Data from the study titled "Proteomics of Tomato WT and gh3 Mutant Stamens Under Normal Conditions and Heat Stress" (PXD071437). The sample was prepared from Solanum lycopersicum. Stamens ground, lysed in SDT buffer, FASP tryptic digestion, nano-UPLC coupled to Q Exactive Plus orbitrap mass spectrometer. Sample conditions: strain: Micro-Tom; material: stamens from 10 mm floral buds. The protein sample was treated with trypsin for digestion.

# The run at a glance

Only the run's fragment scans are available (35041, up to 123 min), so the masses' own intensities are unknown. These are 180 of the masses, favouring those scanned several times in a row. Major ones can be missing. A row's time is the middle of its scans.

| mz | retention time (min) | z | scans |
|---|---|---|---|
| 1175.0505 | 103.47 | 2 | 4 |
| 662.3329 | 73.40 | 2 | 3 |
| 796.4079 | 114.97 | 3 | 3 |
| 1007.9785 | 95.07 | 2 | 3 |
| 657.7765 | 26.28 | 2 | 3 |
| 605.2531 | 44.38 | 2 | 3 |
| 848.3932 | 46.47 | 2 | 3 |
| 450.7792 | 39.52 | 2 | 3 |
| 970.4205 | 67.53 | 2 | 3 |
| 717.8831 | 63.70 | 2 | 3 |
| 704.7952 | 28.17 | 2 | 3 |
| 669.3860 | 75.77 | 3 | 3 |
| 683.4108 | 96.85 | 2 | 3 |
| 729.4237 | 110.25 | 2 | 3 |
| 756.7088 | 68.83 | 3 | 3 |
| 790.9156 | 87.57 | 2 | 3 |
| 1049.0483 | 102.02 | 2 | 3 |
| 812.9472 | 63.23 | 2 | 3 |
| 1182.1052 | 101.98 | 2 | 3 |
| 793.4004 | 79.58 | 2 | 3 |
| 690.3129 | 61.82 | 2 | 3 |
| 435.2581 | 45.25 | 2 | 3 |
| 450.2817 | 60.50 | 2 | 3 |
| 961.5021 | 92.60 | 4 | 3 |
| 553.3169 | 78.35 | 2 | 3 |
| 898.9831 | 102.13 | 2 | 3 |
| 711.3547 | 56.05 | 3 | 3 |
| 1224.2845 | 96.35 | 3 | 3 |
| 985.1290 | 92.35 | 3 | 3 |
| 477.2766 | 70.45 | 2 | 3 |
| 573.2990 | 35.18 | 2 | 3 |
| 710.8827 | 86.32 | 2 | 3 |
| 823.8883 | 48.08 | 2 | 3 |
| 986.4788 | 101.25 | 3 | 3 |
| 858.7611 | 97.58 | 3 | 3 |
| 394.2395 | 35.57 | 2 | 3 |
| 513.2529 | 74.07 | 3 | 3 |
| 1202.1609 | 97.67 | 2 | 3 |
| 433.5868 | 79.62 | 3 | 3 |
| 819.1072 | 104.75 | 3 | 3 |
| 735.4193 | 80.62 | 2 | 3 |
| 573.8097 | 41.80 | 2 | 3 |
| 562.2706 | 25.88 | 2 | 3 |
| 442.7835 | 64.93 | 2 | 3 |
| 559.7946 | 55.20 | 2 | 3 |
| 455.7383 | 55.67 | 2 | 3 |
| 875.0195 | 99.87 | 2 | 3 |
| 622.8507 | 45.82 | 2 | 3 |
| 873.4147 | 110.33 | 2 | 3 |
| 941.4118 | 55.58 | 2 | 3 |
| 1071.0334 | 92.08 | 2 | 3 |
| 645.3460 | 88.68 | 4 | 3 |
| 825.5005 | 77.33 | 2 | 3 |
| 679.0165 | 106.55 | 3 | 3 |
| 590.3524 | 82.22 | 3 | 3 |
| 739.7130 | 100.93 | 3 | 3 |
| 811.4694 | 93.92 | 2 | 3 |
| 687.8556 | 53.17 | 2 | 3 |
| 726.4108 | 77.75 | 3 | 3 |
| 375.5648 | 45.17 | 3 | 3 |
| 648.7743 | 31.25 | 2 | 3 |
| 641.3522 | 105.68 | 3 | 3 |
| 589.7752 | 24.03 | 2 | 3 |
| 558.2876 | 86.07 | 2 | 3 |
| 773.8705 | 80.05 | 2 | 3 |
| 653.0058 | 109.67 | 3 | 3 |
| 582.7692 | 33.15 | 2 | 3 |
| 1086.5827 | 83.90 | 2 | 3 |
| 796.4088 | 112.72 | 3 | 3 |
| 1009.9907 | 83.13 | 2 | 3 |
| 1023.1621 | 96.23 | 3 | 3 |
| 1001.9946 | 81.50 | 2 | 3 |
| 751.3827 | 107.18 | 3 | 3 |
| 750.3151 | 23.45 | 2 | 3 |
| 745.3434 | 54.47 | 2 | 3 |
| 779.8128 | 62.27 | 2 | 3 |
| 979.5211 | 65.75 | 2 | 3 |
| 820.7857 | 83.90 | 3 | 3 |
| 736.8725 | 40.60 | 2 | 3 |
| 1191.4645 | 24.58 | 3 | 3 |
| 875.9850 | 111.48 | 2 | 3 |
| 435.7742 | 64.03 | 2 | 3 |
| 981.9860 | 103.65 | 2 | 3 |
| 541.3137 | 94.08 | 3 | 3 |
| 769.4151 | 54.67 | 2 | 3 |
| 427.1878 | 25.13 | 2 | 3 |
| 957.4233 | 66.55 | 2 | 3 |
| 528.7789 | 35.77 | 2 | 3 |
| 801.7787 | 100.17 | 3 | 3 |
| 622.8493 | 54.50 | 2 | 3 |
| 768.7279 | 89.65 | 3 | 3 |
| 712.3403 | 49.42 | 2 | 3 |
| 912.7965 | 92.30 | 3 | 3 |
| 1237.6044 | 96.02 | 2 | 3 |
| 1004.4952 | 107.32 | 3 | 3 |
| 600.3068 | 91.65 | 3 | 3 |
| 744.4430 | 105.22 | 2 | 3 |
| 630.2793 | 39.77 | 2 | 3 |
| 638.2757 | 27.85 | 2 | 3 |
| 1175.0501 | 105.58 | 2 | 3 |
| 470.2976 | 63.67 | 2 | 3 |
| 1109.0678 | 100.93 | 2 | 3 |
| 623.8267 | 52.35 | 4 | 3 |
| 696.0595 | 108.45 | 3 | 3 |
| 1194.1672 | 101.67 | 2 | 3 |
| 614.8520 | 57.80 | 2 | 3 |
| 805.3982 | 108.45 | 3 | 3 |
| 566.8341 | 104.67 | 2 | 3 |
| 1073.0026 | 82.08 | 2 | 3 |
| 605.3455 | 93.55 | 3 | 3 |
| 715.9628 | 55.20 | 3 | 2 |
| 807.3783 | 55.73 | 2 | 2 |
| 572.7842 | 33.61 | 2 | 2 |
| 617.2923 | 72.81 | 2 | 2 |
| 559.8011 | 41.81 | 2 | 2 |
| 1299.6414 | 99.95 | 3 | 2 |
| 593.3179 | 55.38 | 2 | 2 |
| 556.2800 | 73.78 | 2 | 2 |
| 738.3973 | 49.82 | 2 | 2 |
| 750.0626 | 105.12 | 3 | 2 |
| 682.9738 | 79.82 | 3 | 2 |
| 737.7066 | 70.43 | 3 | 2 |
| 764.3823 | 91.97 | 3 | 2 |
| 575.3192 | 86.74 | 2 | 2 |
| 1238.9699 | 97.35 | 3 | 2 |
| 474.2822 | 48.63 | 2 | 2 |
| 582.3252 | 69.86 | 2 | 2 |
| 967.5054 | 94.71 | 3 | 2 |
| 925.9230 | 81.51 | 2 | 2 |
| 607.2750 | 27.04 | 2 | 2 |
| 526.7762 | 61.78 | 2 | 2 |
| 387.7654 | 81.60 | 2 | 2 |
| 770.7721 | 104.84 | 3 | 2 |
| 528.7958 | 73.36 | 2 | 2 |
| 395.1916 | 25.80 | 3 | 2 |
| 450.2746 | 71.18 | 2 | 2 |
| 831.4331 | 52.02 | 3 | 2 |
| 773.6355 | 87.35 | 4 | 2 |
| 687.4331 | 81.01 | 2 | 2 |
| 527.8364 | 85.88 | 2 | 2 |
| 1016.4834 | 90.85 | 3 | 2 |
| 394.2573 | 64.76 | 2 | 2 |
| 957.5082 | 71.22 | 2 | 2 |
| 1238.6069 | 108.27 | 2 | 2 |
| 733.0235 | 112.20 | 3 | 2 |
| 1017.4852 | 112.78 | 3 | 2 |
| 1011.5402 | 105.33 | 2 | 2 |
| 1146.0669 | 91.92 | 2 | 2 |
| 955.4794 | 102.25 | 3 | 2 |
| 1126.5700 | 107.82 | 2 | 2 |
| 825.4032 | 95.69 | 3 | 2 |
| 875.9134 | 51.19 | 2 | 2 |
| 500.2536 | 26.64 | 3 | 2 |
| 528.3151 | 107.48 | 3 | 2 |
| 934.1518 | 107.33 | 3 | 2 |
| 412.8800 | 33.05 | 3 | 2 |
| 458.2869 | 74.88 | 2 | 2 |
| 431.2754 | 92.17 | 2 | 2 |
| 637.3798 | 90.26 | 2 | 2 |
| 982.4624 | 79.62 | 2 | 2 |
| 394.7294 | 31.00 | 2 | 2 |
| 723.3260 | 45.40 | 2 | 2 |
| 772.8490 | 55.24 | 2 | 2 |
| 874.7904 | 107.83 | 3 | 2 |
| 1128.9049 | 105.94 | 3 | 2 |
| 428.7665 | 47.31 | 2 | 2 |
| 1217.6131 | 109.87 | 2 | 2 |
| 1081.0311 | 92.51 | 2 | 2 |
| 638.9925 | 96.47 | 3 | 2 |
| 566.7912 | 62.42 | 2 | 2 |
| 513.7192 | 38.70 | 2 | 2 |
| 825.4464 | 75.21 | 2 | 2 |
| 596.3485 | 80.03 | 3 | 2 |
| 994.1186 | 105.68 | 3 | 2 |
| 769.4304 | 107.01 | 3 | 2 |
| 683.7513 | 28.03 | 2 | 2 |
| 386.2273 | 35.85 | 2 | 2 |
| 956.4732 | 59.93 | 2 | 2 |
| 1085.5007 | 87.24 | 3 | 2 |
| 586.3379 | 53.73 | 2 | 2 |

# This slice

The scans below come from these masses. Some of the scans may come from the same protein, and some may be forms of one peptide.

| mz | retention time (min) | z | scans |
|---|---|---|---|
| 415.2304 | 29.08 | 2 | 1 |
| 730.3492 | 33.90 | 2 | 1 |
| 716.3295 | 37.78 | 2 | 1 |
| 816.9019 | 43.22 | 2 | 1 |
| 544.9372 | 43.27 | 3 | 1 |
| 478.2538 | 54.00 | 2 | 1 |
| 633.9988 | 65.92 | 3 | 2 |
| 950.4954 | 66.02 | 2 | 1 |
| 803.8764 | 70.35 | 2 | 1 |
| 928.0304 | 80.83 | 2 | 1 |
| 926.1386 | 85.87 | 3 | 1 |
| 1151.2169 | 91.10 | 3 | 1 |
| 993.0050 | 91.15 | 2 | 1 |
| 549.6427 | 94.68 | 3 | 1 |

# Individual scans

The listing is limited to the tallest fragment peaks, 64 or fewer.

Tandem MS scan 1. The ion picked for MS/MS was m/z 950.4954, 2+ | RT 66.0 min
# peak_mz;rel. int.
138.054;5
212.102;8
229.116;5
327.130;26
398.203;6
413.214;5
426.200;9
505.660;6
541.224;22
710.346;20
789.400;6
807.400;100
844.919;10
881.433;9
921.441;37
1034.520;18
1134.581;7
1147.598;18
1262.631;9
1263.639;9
Candidate sequences:
* VLPNDVDLLNPPAEHEK, probability 0.90
From: 40S ribosomal protein S27 (A0A3Q7ES43)
Fragment annotation: y3 = 413.21, y6 = 710.35, y7 = 807.40, y8 = 921.44, y9 = 1034.52, y10 = 1147.60, y11 = 1262.63, internal PN = 212.10, internal DL = 229.12, internal PND = 327.13, internal PNDV = 426.20, internal PNDVD = 541.22, y11 isotope = 1263.64

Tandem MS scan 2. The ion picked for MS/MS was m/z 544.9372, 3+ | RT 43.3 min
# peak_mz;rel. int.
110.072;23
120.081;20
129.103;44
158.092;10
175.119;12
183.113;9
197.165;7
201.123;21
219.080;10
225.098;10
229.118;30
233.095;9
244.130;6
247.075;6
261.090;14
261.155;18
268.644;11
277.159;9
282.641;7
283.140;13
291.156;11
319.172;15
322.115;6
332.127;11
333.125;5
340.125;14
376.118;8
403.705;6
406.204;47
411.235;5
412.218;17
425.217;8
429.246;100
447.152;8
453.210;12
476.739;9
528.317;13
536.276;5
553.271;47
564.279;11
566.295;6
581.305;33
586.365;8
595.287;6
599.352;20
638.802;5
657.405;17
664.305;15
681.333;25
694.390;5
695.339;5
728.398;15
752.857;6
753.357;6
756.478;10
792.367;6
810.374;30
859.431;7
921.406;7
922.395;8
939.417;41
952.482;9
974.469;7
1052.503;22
Candidate sequences:
* KLDSHLEEQFSSGR, probability 0.98
From: 40S ribosomal protein S8 (A0A3Q7H4R7)
Fragment annotation: y1 = 175.12, y3 = 319.17, y4 = 406.20, y5 = 553.27, y6 = 681.33, y7 = 810.37, y8 = 939.42, y9 = 1052.50, y10^2+ = 595.29, y11^2+ = 638.80, y13^2+ = 752.86, b5 = 581.31, b5^2+ = 291.16, b6 = 694.39, b7^2+ = 412.22, b8 = 952.48, b8^2+ = 476.74, y1-NH3 = 158.09, y6-NH3 = 664.31, y7-H2O = 792.37, y8-H2O = 921.41, y8-NH3 = 922.40, b5-NH3 = 564.28, b5-NH3^2+ = 282.64, b7-NH3^2+ = 403.71, internal LD-CO = 201.12, internal SH = 225.10, internal LD = 229.12, internal DSH-H2O = 322.12, internal DSH = 340.13, internal LDSH = 453.21, Imm-H = 110.07, Imm-F = 120.08, y13^2+ isotope = 753.36

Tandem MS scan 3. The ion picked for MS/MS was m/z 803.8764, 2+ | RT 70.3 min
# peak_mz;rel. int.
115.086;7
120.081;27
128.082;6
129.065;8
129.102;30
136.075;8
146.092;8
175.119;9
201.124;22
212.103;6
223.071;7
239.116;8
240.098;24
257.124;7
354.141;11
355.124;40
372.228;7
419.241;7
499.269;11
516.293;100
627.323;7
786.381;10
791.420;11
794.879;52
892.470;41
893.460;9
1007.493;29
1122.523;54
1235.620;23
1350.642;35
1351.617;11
Candidate sequences:
* QQDLDDTFQPPFR, probability 0.99
From: Fibronectin type III-like domain-containing protein (A0A3Q7IEQ9)
Fragment annotation: y1 = 175.12, y3 = 419.24, y4 = 516.29, y6 = 791.42, y7 = 892.47, y8 = 1007.49, y9 = 1122.52, y11 = 1350.64, b2 = 257.12, y4-NH3 = 499.27, y5-NH3 = 627.32, b2-H2O = 239.12, b2-NH3 = 240.10, b3-H2O = 354.14, b3-NH3 = 355.12, precursor-H2O^2+ = 794.88, Imm-F = 120.08

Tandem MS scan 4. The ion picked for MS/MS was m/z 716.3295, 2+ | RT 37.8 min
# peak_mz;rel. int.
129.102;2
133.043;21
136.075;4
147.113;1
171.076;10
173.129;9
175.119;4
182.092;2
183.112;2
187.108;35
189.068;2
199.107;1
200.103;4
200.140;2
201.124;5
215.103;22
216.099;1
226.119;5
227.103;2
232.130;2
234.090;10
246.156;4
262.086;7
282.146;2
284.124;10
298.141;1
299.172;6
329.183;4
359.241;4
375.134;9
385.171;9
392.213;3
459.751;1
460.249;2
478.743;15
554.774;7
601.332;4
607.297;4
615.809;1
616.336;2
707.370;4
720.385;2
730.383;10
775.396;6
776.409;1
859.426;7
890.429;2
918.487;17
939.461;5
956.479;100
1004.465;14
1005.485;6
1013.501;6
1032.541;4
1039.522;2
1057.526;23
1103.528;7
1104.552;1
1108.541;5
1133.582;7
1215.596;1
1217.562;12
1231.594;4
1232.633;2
Candidate sequences:
* DVC(+57.02)TPENQELAR, probability 0.99
From: Fibronectin type III-like domain-containing protein (A0A3Q7IEQ9)
Fragment annotation: y1 = 175.12, y2 = 246.16, y3 = 359.24, y5 = 616.34, y6 = 730.38, y7 = 859.43, y8 = 956.48, y8^2+ = 478.74, y9 = 1057.53, y10 = 1217.56, b2 = 215.10, b3 = 375.13, y8-NH3 = 939.46, y9-H2O = 1039.52, a2 = 187.11, internal TP = 199.11, internal PE = 227.10, internal C(+57.02)T-CO = 234.09, internal C(+57.02)T = 262.09, Imm-C(cam) = 133.04

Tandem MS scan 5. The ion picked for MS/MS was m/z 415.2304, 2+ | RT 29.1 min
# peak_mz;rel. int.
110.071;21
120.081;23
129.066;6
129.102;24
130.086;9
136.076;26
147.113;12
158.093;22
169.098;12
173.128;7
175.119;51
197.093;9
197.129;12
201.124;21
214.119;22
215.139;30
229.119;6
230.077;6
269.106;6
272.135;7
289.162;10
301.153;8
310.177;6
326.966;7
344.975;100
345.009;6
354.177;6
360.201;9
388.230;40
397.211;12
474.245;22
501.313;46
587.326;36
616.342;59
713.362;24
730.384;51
Candidate sequences:
* VNDLVNR, probability 0.99
From: Fibronectin type III-like domain-containing protein (A0A3Q7IEQ9)
Fragment annotation: y1 = 175.12, y2 = 289.16, y3 = 388.23, y4 = 501.31, y5 = 616.34, y6 = 730.38, b2 = 214.12, y1-NH3 = 158.09, y2-NH3 = 272.14, y6-NH3 = 713.36, b2-NH3 = 197.09, a3 = 301.15, internal DL-CO = 201.12, internal DL = 229.12, internal ND = 230.08

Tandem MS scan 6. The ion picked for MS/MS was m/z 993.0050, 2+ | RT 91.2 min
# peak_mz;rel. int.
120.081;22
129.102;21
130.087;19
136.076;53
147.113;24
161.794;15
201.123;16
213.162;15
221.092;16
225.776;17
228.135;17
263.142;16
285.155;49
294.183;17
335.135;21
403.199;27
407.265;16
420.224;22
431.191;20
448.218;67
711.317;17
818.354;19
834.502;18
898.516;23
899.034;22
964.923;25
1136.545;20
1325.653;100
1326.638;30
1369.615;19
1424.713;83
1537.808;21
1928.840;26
Candidate sequences:
* LNGYIVTDC(+57.02)DSLQVIFK, probability 0.99
From: Fibronectin type III-like domain-containing protein (A0A3Q7IEQ9)
Fragment annotation: y1 = 147.11, y2 = 294.18, y3 = 407.27, y7 = 834.50, y11 = 1325.65, y12 = 1424.71, y13 = 1537.81, b2 = 228.14, b3 = 285.16, b4 = 448.22, y1-H2O = 129.10, y1-NH3 = 130.09, b4-NH3 = 431.19, a4 = 420.22, internal VT = 201.12, internal IV = 213.16, internal GY = 221.09, internal NGY = 335.14, Imm-F = 120.08, Imm-Y = 136.08

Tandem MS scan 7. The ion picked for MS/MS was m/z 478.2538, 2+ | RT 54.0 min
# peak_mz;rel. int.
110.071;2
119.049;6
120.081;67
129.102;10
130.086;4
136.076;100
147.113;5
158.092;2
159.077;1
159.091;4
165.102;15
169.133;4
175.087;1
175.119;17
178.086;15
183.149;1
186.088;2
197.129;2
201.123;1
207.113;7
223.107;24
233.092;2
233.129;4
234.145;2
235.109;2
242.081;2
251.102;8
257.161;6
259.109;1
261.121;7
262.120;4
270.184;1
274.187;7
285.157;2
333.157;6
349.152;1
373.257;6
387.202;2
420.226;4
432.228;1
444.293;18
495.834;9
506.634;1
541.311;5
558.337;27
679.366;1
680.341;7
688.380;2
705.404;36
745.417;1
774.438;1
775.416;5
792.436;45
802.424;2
Candidate sequences:
* YSFNAVVR, probability 0.99
From: Fibronectin type III-like domain-containing protein (A0A3Q7IEQ9)
Fragment annotation: y1 = 175.12, y2 = 274.19, y3 = 373.26, y4 = 444.29, y5 = 558.34, y6 = 705.40, y7 = 792.44, b2 = 251.10, y1-NH3 = 158.09, y2-NH3 = 257.16, y5-NH3 = 541.31, y6-NH3 = 688.38, y7-NH3 = 775.42, b2-H2O = 233.09, a2 = 223.11, internal NA = 186.09, internal SF-CO = 207.11, internal SF = 235.11, internal FN = 262.12, internal NAV = 285.16, internal FNA = 333.16, internal SFN = 349.15, internal FNAV = 432.23, Imm-F = 120.08, Imm-Y = 136.08

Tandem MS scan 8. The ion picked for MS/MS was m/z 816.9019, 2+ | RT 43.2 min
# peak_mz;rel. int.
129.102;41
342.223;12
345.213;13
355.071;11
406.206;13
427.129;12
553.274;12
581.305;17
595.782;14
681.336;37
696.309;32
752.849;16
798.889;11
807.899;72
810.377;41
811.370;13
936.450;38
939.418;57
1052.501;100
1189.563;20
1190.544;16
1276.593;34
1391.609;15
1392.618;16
The same neutral mass as scan 2, at another charge and at about the same time. The peaks in common include that scan's b5, y4, y5, y6, y7, y8, y9 and y13^2+.
Candidate sequences:
* KLDSHLEEQFSSGR, probability 0.99
From: 40S ribosomal protein S8 (A0A3Q7H4R7)
Fragment annotation: y4 = 406.21, y5 = 553.27, y6 = 681.34, y7 = 810.38, y8 = 939.42, y9 = 1052.50, y10 = 1189.56, y11 = 1276.59, y12 = 1391.61, y12^2+ = 696.31, y13^2+ = 752.85, b5 = 581.31, precursor-H2O^2+ = 807.90, y12 isotope = 1392.62

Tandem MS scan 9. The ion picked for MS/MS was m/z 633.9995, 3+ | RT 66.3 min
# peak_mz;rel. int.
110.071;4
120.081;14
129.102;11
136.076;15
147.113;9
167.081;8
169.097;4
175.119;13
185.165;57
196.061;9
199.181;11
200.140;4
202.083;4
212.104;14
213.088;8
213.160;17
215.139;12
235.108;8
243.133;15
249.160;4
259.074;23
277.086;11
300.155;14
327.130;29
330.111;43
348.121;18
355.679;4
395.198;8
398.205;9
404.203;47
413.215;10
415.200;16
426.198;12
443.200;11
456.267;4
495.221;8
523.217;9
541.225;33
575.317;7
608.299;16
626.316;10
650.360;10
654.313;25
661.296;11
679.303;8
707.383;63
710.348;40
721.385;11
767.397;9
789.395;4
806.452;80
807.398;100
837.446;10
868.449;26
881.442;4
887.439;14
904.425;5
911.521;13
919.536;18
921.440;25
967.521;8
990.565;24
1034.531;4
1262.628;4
Same neutral mass as scan 1, in a different charge state and at about the same time. Recurring here: that scan's y3, y6, y7, y8, y9 and y11.
Candidate sequences:
* VLPNDVDLLNPPAEHEK, probability 0.99
From: 40S ribosomal protein S27 (A0A3Q7ES43)
Fragment annotation: y1 = 147.11, y3 = 413.22, y6 = 710.35, y6^2+ = 355.68, y7 = 807.40, y7^2+ = 404.20, y8 = 921.44, y9 = 1034.53, y11 = 1262.63, b2 = 213.16, y1-H2O = 129.10, y3-H2O = 395.20, y7-H2O = 789.40, y8-NH3 = 904.43, a2 = 185.17, internal PND = 327.13, internal PNDV = 426.20, internal PNDVD = 541.23, internal PNDVDL = 654.31, internal PPAEHE = 661.30, Imm-H = 110.07

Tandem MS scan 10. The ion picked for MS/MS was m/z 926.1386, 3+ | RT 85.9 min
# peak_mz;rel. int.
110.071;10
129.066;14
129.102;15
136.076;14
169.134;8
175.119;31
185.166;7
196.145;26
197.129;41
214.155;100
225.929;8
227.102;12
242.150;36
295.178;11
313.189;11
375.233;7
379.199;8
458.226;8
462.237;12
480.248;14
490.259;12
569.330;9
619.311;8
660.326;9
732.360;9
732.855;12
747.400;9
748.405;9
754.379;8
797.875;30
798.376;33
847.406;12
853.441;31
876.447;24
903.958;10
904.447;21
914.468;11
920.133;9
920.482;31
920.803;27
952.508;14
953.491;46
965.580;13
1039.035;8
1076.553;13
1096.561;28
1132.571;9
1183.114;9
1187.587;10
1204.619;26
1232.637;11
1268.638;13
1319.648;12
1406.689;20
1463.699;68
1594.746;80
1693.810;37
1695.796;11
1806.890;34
Candidate sequences:
* QIATTADAVVLVMGSDQSIEKESLDR, probability 0.99
From: Fibronectin type III-like domain-containing protein (A0A3Q7IEQ9)
Fragment annotation: y1 = 175.12, y4 = 490.26, y5 = 619.31, y6 = 747.40, y7 = 876.45, y9 = 1076.55, y10 = 1204.62, y11 = 1319.65, y11^2+ = 660.33, y12 = 1406.69, y13 = 1463.70, y13^2+ = 732.36, y14 = 1594.75, y14^2+ = 797.88, y15 = 1693.81, y15^2+ = 847.41, y16 = 1806.89, y16^2+ = 903.96, y17^2+ = 953.49, y23^2+ = 1232.64, b2 = 242.15, b3 = 313.19, b23^2+ = 1187.59, b3-H2O = 295.18, b8-H2O = 754.38, b9-H2O = 853.44, b10-H2O = 952.51, a2 = 214.16, precursor-H2O^3+ = 920.13, precursor-NH3^3+ = 920.48, internal QSIE = 458.23, y13^2+ isotope = 732.86, y14^2+ isotope = 798.38

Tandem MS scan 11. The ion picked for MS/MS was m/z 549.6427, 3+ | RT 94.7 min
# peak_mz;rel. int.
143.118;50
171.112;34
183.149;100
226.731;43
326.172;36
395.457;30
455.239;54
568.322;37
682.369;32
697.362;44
Candidate sequences:
* GLLPLDDLIEIGHNK, probability 0.90
From: Uncharacterized protein (LOC101267040, A0A3Q7HJK6)
Fragment annotation: y4 = 455.24, y5 = 568.32, y6 = 697.36, y12^2+ = 682.37, b2 = 171.11, a2 = 143.12, internal PLD = 326.17

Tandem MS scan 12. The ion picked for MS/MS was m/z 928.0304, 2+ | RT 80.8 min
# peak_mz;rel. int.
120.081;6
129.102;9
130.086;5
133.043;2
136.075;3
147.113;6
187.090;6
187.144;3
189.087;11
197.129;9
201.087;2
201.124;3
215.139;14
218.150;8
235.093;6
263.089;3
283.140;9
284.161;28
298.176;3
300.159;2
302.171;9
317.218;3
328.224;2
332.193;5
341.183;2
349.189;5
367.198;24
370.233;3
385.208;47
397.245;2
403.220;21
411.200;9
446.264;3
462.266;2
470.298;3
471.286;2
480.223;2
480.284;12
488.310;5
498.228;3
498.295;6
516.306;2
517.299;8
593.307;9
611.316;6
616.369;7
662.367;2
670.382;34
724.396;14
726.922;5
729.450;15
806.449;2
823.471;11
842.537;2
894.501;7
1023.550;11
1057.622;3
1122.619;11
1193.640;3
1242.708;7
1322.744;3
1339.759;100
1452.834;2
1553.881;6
Candidate sequences:
* TSITLPGQQSILVAEVAK, probability 0.99
From: Fibronectin type III-like domain-containing protein (A0A3Q7IEQ9)
Fragment annotation: y1 = 147.11, y2 = 218.15, y3 = 317.22, y4 = 446.26, y5 = 517.30, y6 = 616.37, y7 = 729.45, y8 = 842.54, y10 = 1057.62, y12 = 1242.71, y13 = 1339.76, y14 = 1452.83, y14^2+ = 726.92, y15 = 1553.88, b2 = 189.09, b3 = 302.17, b4 = 403.22, b5 = 516.31, b7 = 670.38, y1-H2O = 129.10, y1-NH3 = 130.09, y2-NH3 = 201.12, y13-NH3 = 1322.74, b3-H2O = 284.16, b4-H2O = 385.21, b5-H2O = 498.30, a5 = 488.31, internal IT-CO = 187.14, internal IT-H2O = 197.13, internal AE = 201.09, internal IT = 215.14, internal PGQ = 283.14, internal ITL = 328.22, internal PGQQ = 411.20, internal PGQQS = 498.23, internal PGQQSI = 611.32

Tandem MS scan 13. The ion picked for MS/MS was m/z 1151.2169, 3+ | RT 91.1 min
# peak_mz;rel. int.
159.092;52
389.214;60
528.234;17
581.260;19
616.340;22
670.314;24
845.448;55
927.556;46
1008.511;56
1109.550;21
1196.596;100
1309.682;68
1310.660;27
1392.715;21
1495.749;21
Candidate sequences:
* TPEEAAALGLNSGVDLNC(+57.02)GSWLSTYTQGAVNQK, probability 0.90
From: Fibronectin type III-like domain-containing protein (A0A3Q7IEQ9)
Fragment annotation: y3 = 389.21, y6 = 616.34, y8 = 845.45, y9 = 1008.51, y10 = 1109.55, y11 = 1196.60, y12 = 1309.68, y13 = 1495.75, b5 = 528.23, b7 = 670.31, b14 = 1310.66, b6-H2O = 581.26, Imm-W = 159.09

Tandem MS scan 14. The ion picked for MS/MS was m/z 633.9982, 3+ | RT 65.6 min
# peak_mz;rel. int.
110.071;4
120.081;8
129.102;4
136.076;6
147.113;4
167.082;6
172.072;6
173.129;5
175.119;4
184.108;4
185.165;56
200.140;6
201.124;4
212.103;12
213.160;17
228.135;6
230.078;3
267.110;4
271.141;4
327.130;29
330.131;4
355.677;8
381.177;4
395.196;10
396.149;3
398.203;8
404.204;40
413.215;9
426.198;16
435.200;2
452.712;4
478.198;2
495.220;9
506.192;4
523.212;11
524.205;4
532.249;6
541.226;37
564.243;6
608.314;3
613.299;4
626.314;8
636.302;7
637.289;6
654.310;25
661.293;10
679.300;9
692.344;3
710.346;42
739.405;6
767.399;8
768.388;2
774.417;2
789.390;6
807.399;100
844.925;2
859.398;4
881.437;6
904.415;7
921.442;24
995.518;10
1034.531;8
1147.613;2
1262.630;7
Same neutral mass as scan 1, at another charge and at about the same time. Shared peaks include that scan's y3, y6, y7, y8, y9, y10 and y11.
Candidate sequences:
* VLPNDVDLLNPPAEHEK, probability 0.99
From: 40S ribosomal protein S27 (A0A3Q7ES43)
Fragment annotation: y1 = 147.11, y3 = 413.22, y5 = 613.30, y6 = 710.35, y6^2+ = 355.68, y7 = 807.40, y7^2+ = 404.20, y8 = 921.44, y9 = 1034.53, y10 = 1147.61, y11 = 1262.63, b2 = 213.16, y1-H2O = 129.10, y7-H2O = 789.39, y8-NH3 = 904.42, y8-NH3^2+ = 452.71, a2 = 185.17, internal PN-CO = 184.11, internal LN-CO = 200.14, internal PN = 212.10, internal LN = 228.14, internal ND = 230.08, internal EH = 267.11, internal PND = 327.13, internal DVD = 330.13, internal EHE = 396.15, internal PNDV = 426.20, internal PAEH = 435.20, internal PPAEH = 532.25, internal PNDVD = 541.23, internal PAEHE = 564.24, internal PNDVDL = 654.31, internal PPAEHE = 661.29, Imm-H = 110.07

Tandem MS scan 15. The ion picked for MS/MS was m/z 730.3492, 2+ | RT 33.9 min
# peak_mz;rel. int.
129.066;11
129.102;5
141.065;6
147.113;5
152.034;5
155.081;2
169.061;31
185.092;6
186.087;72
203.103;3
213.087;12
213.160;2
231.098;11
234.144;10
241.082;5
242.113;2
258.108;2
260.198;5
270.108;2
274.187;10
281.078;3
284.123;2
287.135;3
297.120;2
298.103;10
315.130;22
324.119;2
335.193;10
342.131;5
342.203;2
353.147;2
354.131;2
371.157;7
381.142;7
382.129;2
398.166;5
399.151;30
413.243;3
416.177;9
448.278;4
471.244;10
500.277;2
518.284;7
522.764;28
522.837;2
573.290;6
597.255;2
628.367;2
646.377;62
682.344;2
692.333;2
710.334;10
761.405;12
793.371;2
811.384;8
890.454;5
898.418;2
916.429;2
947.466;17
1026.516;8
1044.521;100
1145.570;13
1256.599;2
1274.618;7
Candidate sequences:
* GQETPGEDPTLTSK, probability 0.99
From: Fibronectin type III-like domain-containing protein (A0A3Q7IEQ9)
Fragment annotation: y1 = 147.11, y2 = 234.14, y3 = 335.19, y4 = 448.28, y6 = 646.38, y7 = 761.41, y8 = 890.45, y9 = 947.47, y10 = 1044.52, y10^2+ = 522.76, y11 = 1145.57, y11^2+ = 573.29, y12 = 1274.62, b2 = 186.09, b3 = 315.13, b4 = 416.18, y1-H2O = 129.10, y6-H2O = 628.37, y10-H2O = 1026.52, y12-H2O = 1256.60, b2-NH3 = 169.06, b3-H2O = 297.12, b3-NH3 = 298.10, b4-H2O = 398.17, b4-NH3 = 399.15, a3 = 287.14, internal PG = 155.08, internal DP-CO = 185.09, internal ET-CO = 203.10, internal DP = 213.09, internal ET = 231.10, internal QE = 258.11, internal PGE = 284.12, internal EDP-H2O = 324.12, internal EDP = 342.13, internal PTLT = 413.24, internal PGEDPT = 597.26

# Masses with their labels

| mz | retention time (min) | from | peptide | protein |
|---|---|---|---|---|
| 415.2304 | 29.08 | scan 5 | VNDLVNR | Fibronectin type III-like domain-containing protein (A0A3Q7IEQ9) |
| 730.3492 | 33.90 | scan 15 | GQETPGEDPTLTSK | Fibronectin type III-like domain-containing protein (A0A3Q7IEQ9) |
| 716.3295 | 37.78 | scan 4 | DVC(+57.02)TPENQELAR | Fibronectin type III-like domain-containing protein (A0A3Q7IEQ9) |
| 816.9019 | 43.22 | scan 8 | KLDSHLEEQFSSGR | 40S ribosomal protein S8 (A0A3Q7H4R7) |
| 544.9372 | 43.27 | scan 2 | KLDSHLEEQFSSGR | 40S ribosomal protein S8 (A0A3Q7H4R7) |
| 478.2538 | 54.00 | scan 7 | YSFNAVVR | Fibronectin type III-like domain-containing protein (A0A3Q7IEQ9) |
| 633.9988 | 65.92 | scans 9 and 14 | VLPNDVDLLNPPAEHEK | 40S ribosomal protein S27 (A0A3Q7ES43) |
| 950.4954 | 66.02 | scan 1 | VLPNDVDLLNPPAEHEK | 40S ribosomal protein S27 (A0A3Q7ES43) |
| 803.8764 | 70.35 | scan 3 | QQDLDDTFQPPFR | Fibronectin type III-like domain-containing protein (A0A3Q7IEQ9) |
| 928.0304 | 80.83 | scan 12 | TSITLPGQQSILVAEVAK | Fibronectin type III-like domain-containing protein (A0A3Q7IEQ9) |
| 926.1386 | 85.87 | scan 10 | QIATTADAVVLVMGSDQSIEKESLDR | Fibronectin type III-like domain-containing protein (A0A3Q7IEQ9) |
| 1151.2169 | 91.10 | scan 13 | TPEEAAALGLNSGVDLNC(+57.02)GSWLSTYTQGAVNQK | Fibronectin type III-like domain-containing protein (A0A3Q7IEQ9) |
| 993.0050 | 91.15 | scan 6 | LNGYIVTDC(+57.02)DSLQVIFK | Fibronectin type III-like domain-containing protein (A0A3Q7IEQ9) |
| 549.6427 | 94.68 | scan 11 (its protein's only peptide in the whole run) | GLLPLDDLIEIGHNK | Uncharacterized protein (A0A3Q7HJK6) (rests on one peptide) |

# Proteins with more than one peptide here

- Scans 3, 4, 5, 6, 7, 10, 12, 13 and 15: 9 peptides of Fibronectin type III-like domain-containing protein (A0A3Q7IEQ9). These scans cover residues 80-86, 195-208, 251-271, 311-327, 334-366, 406-417 and 502-545 of its 1125 residues.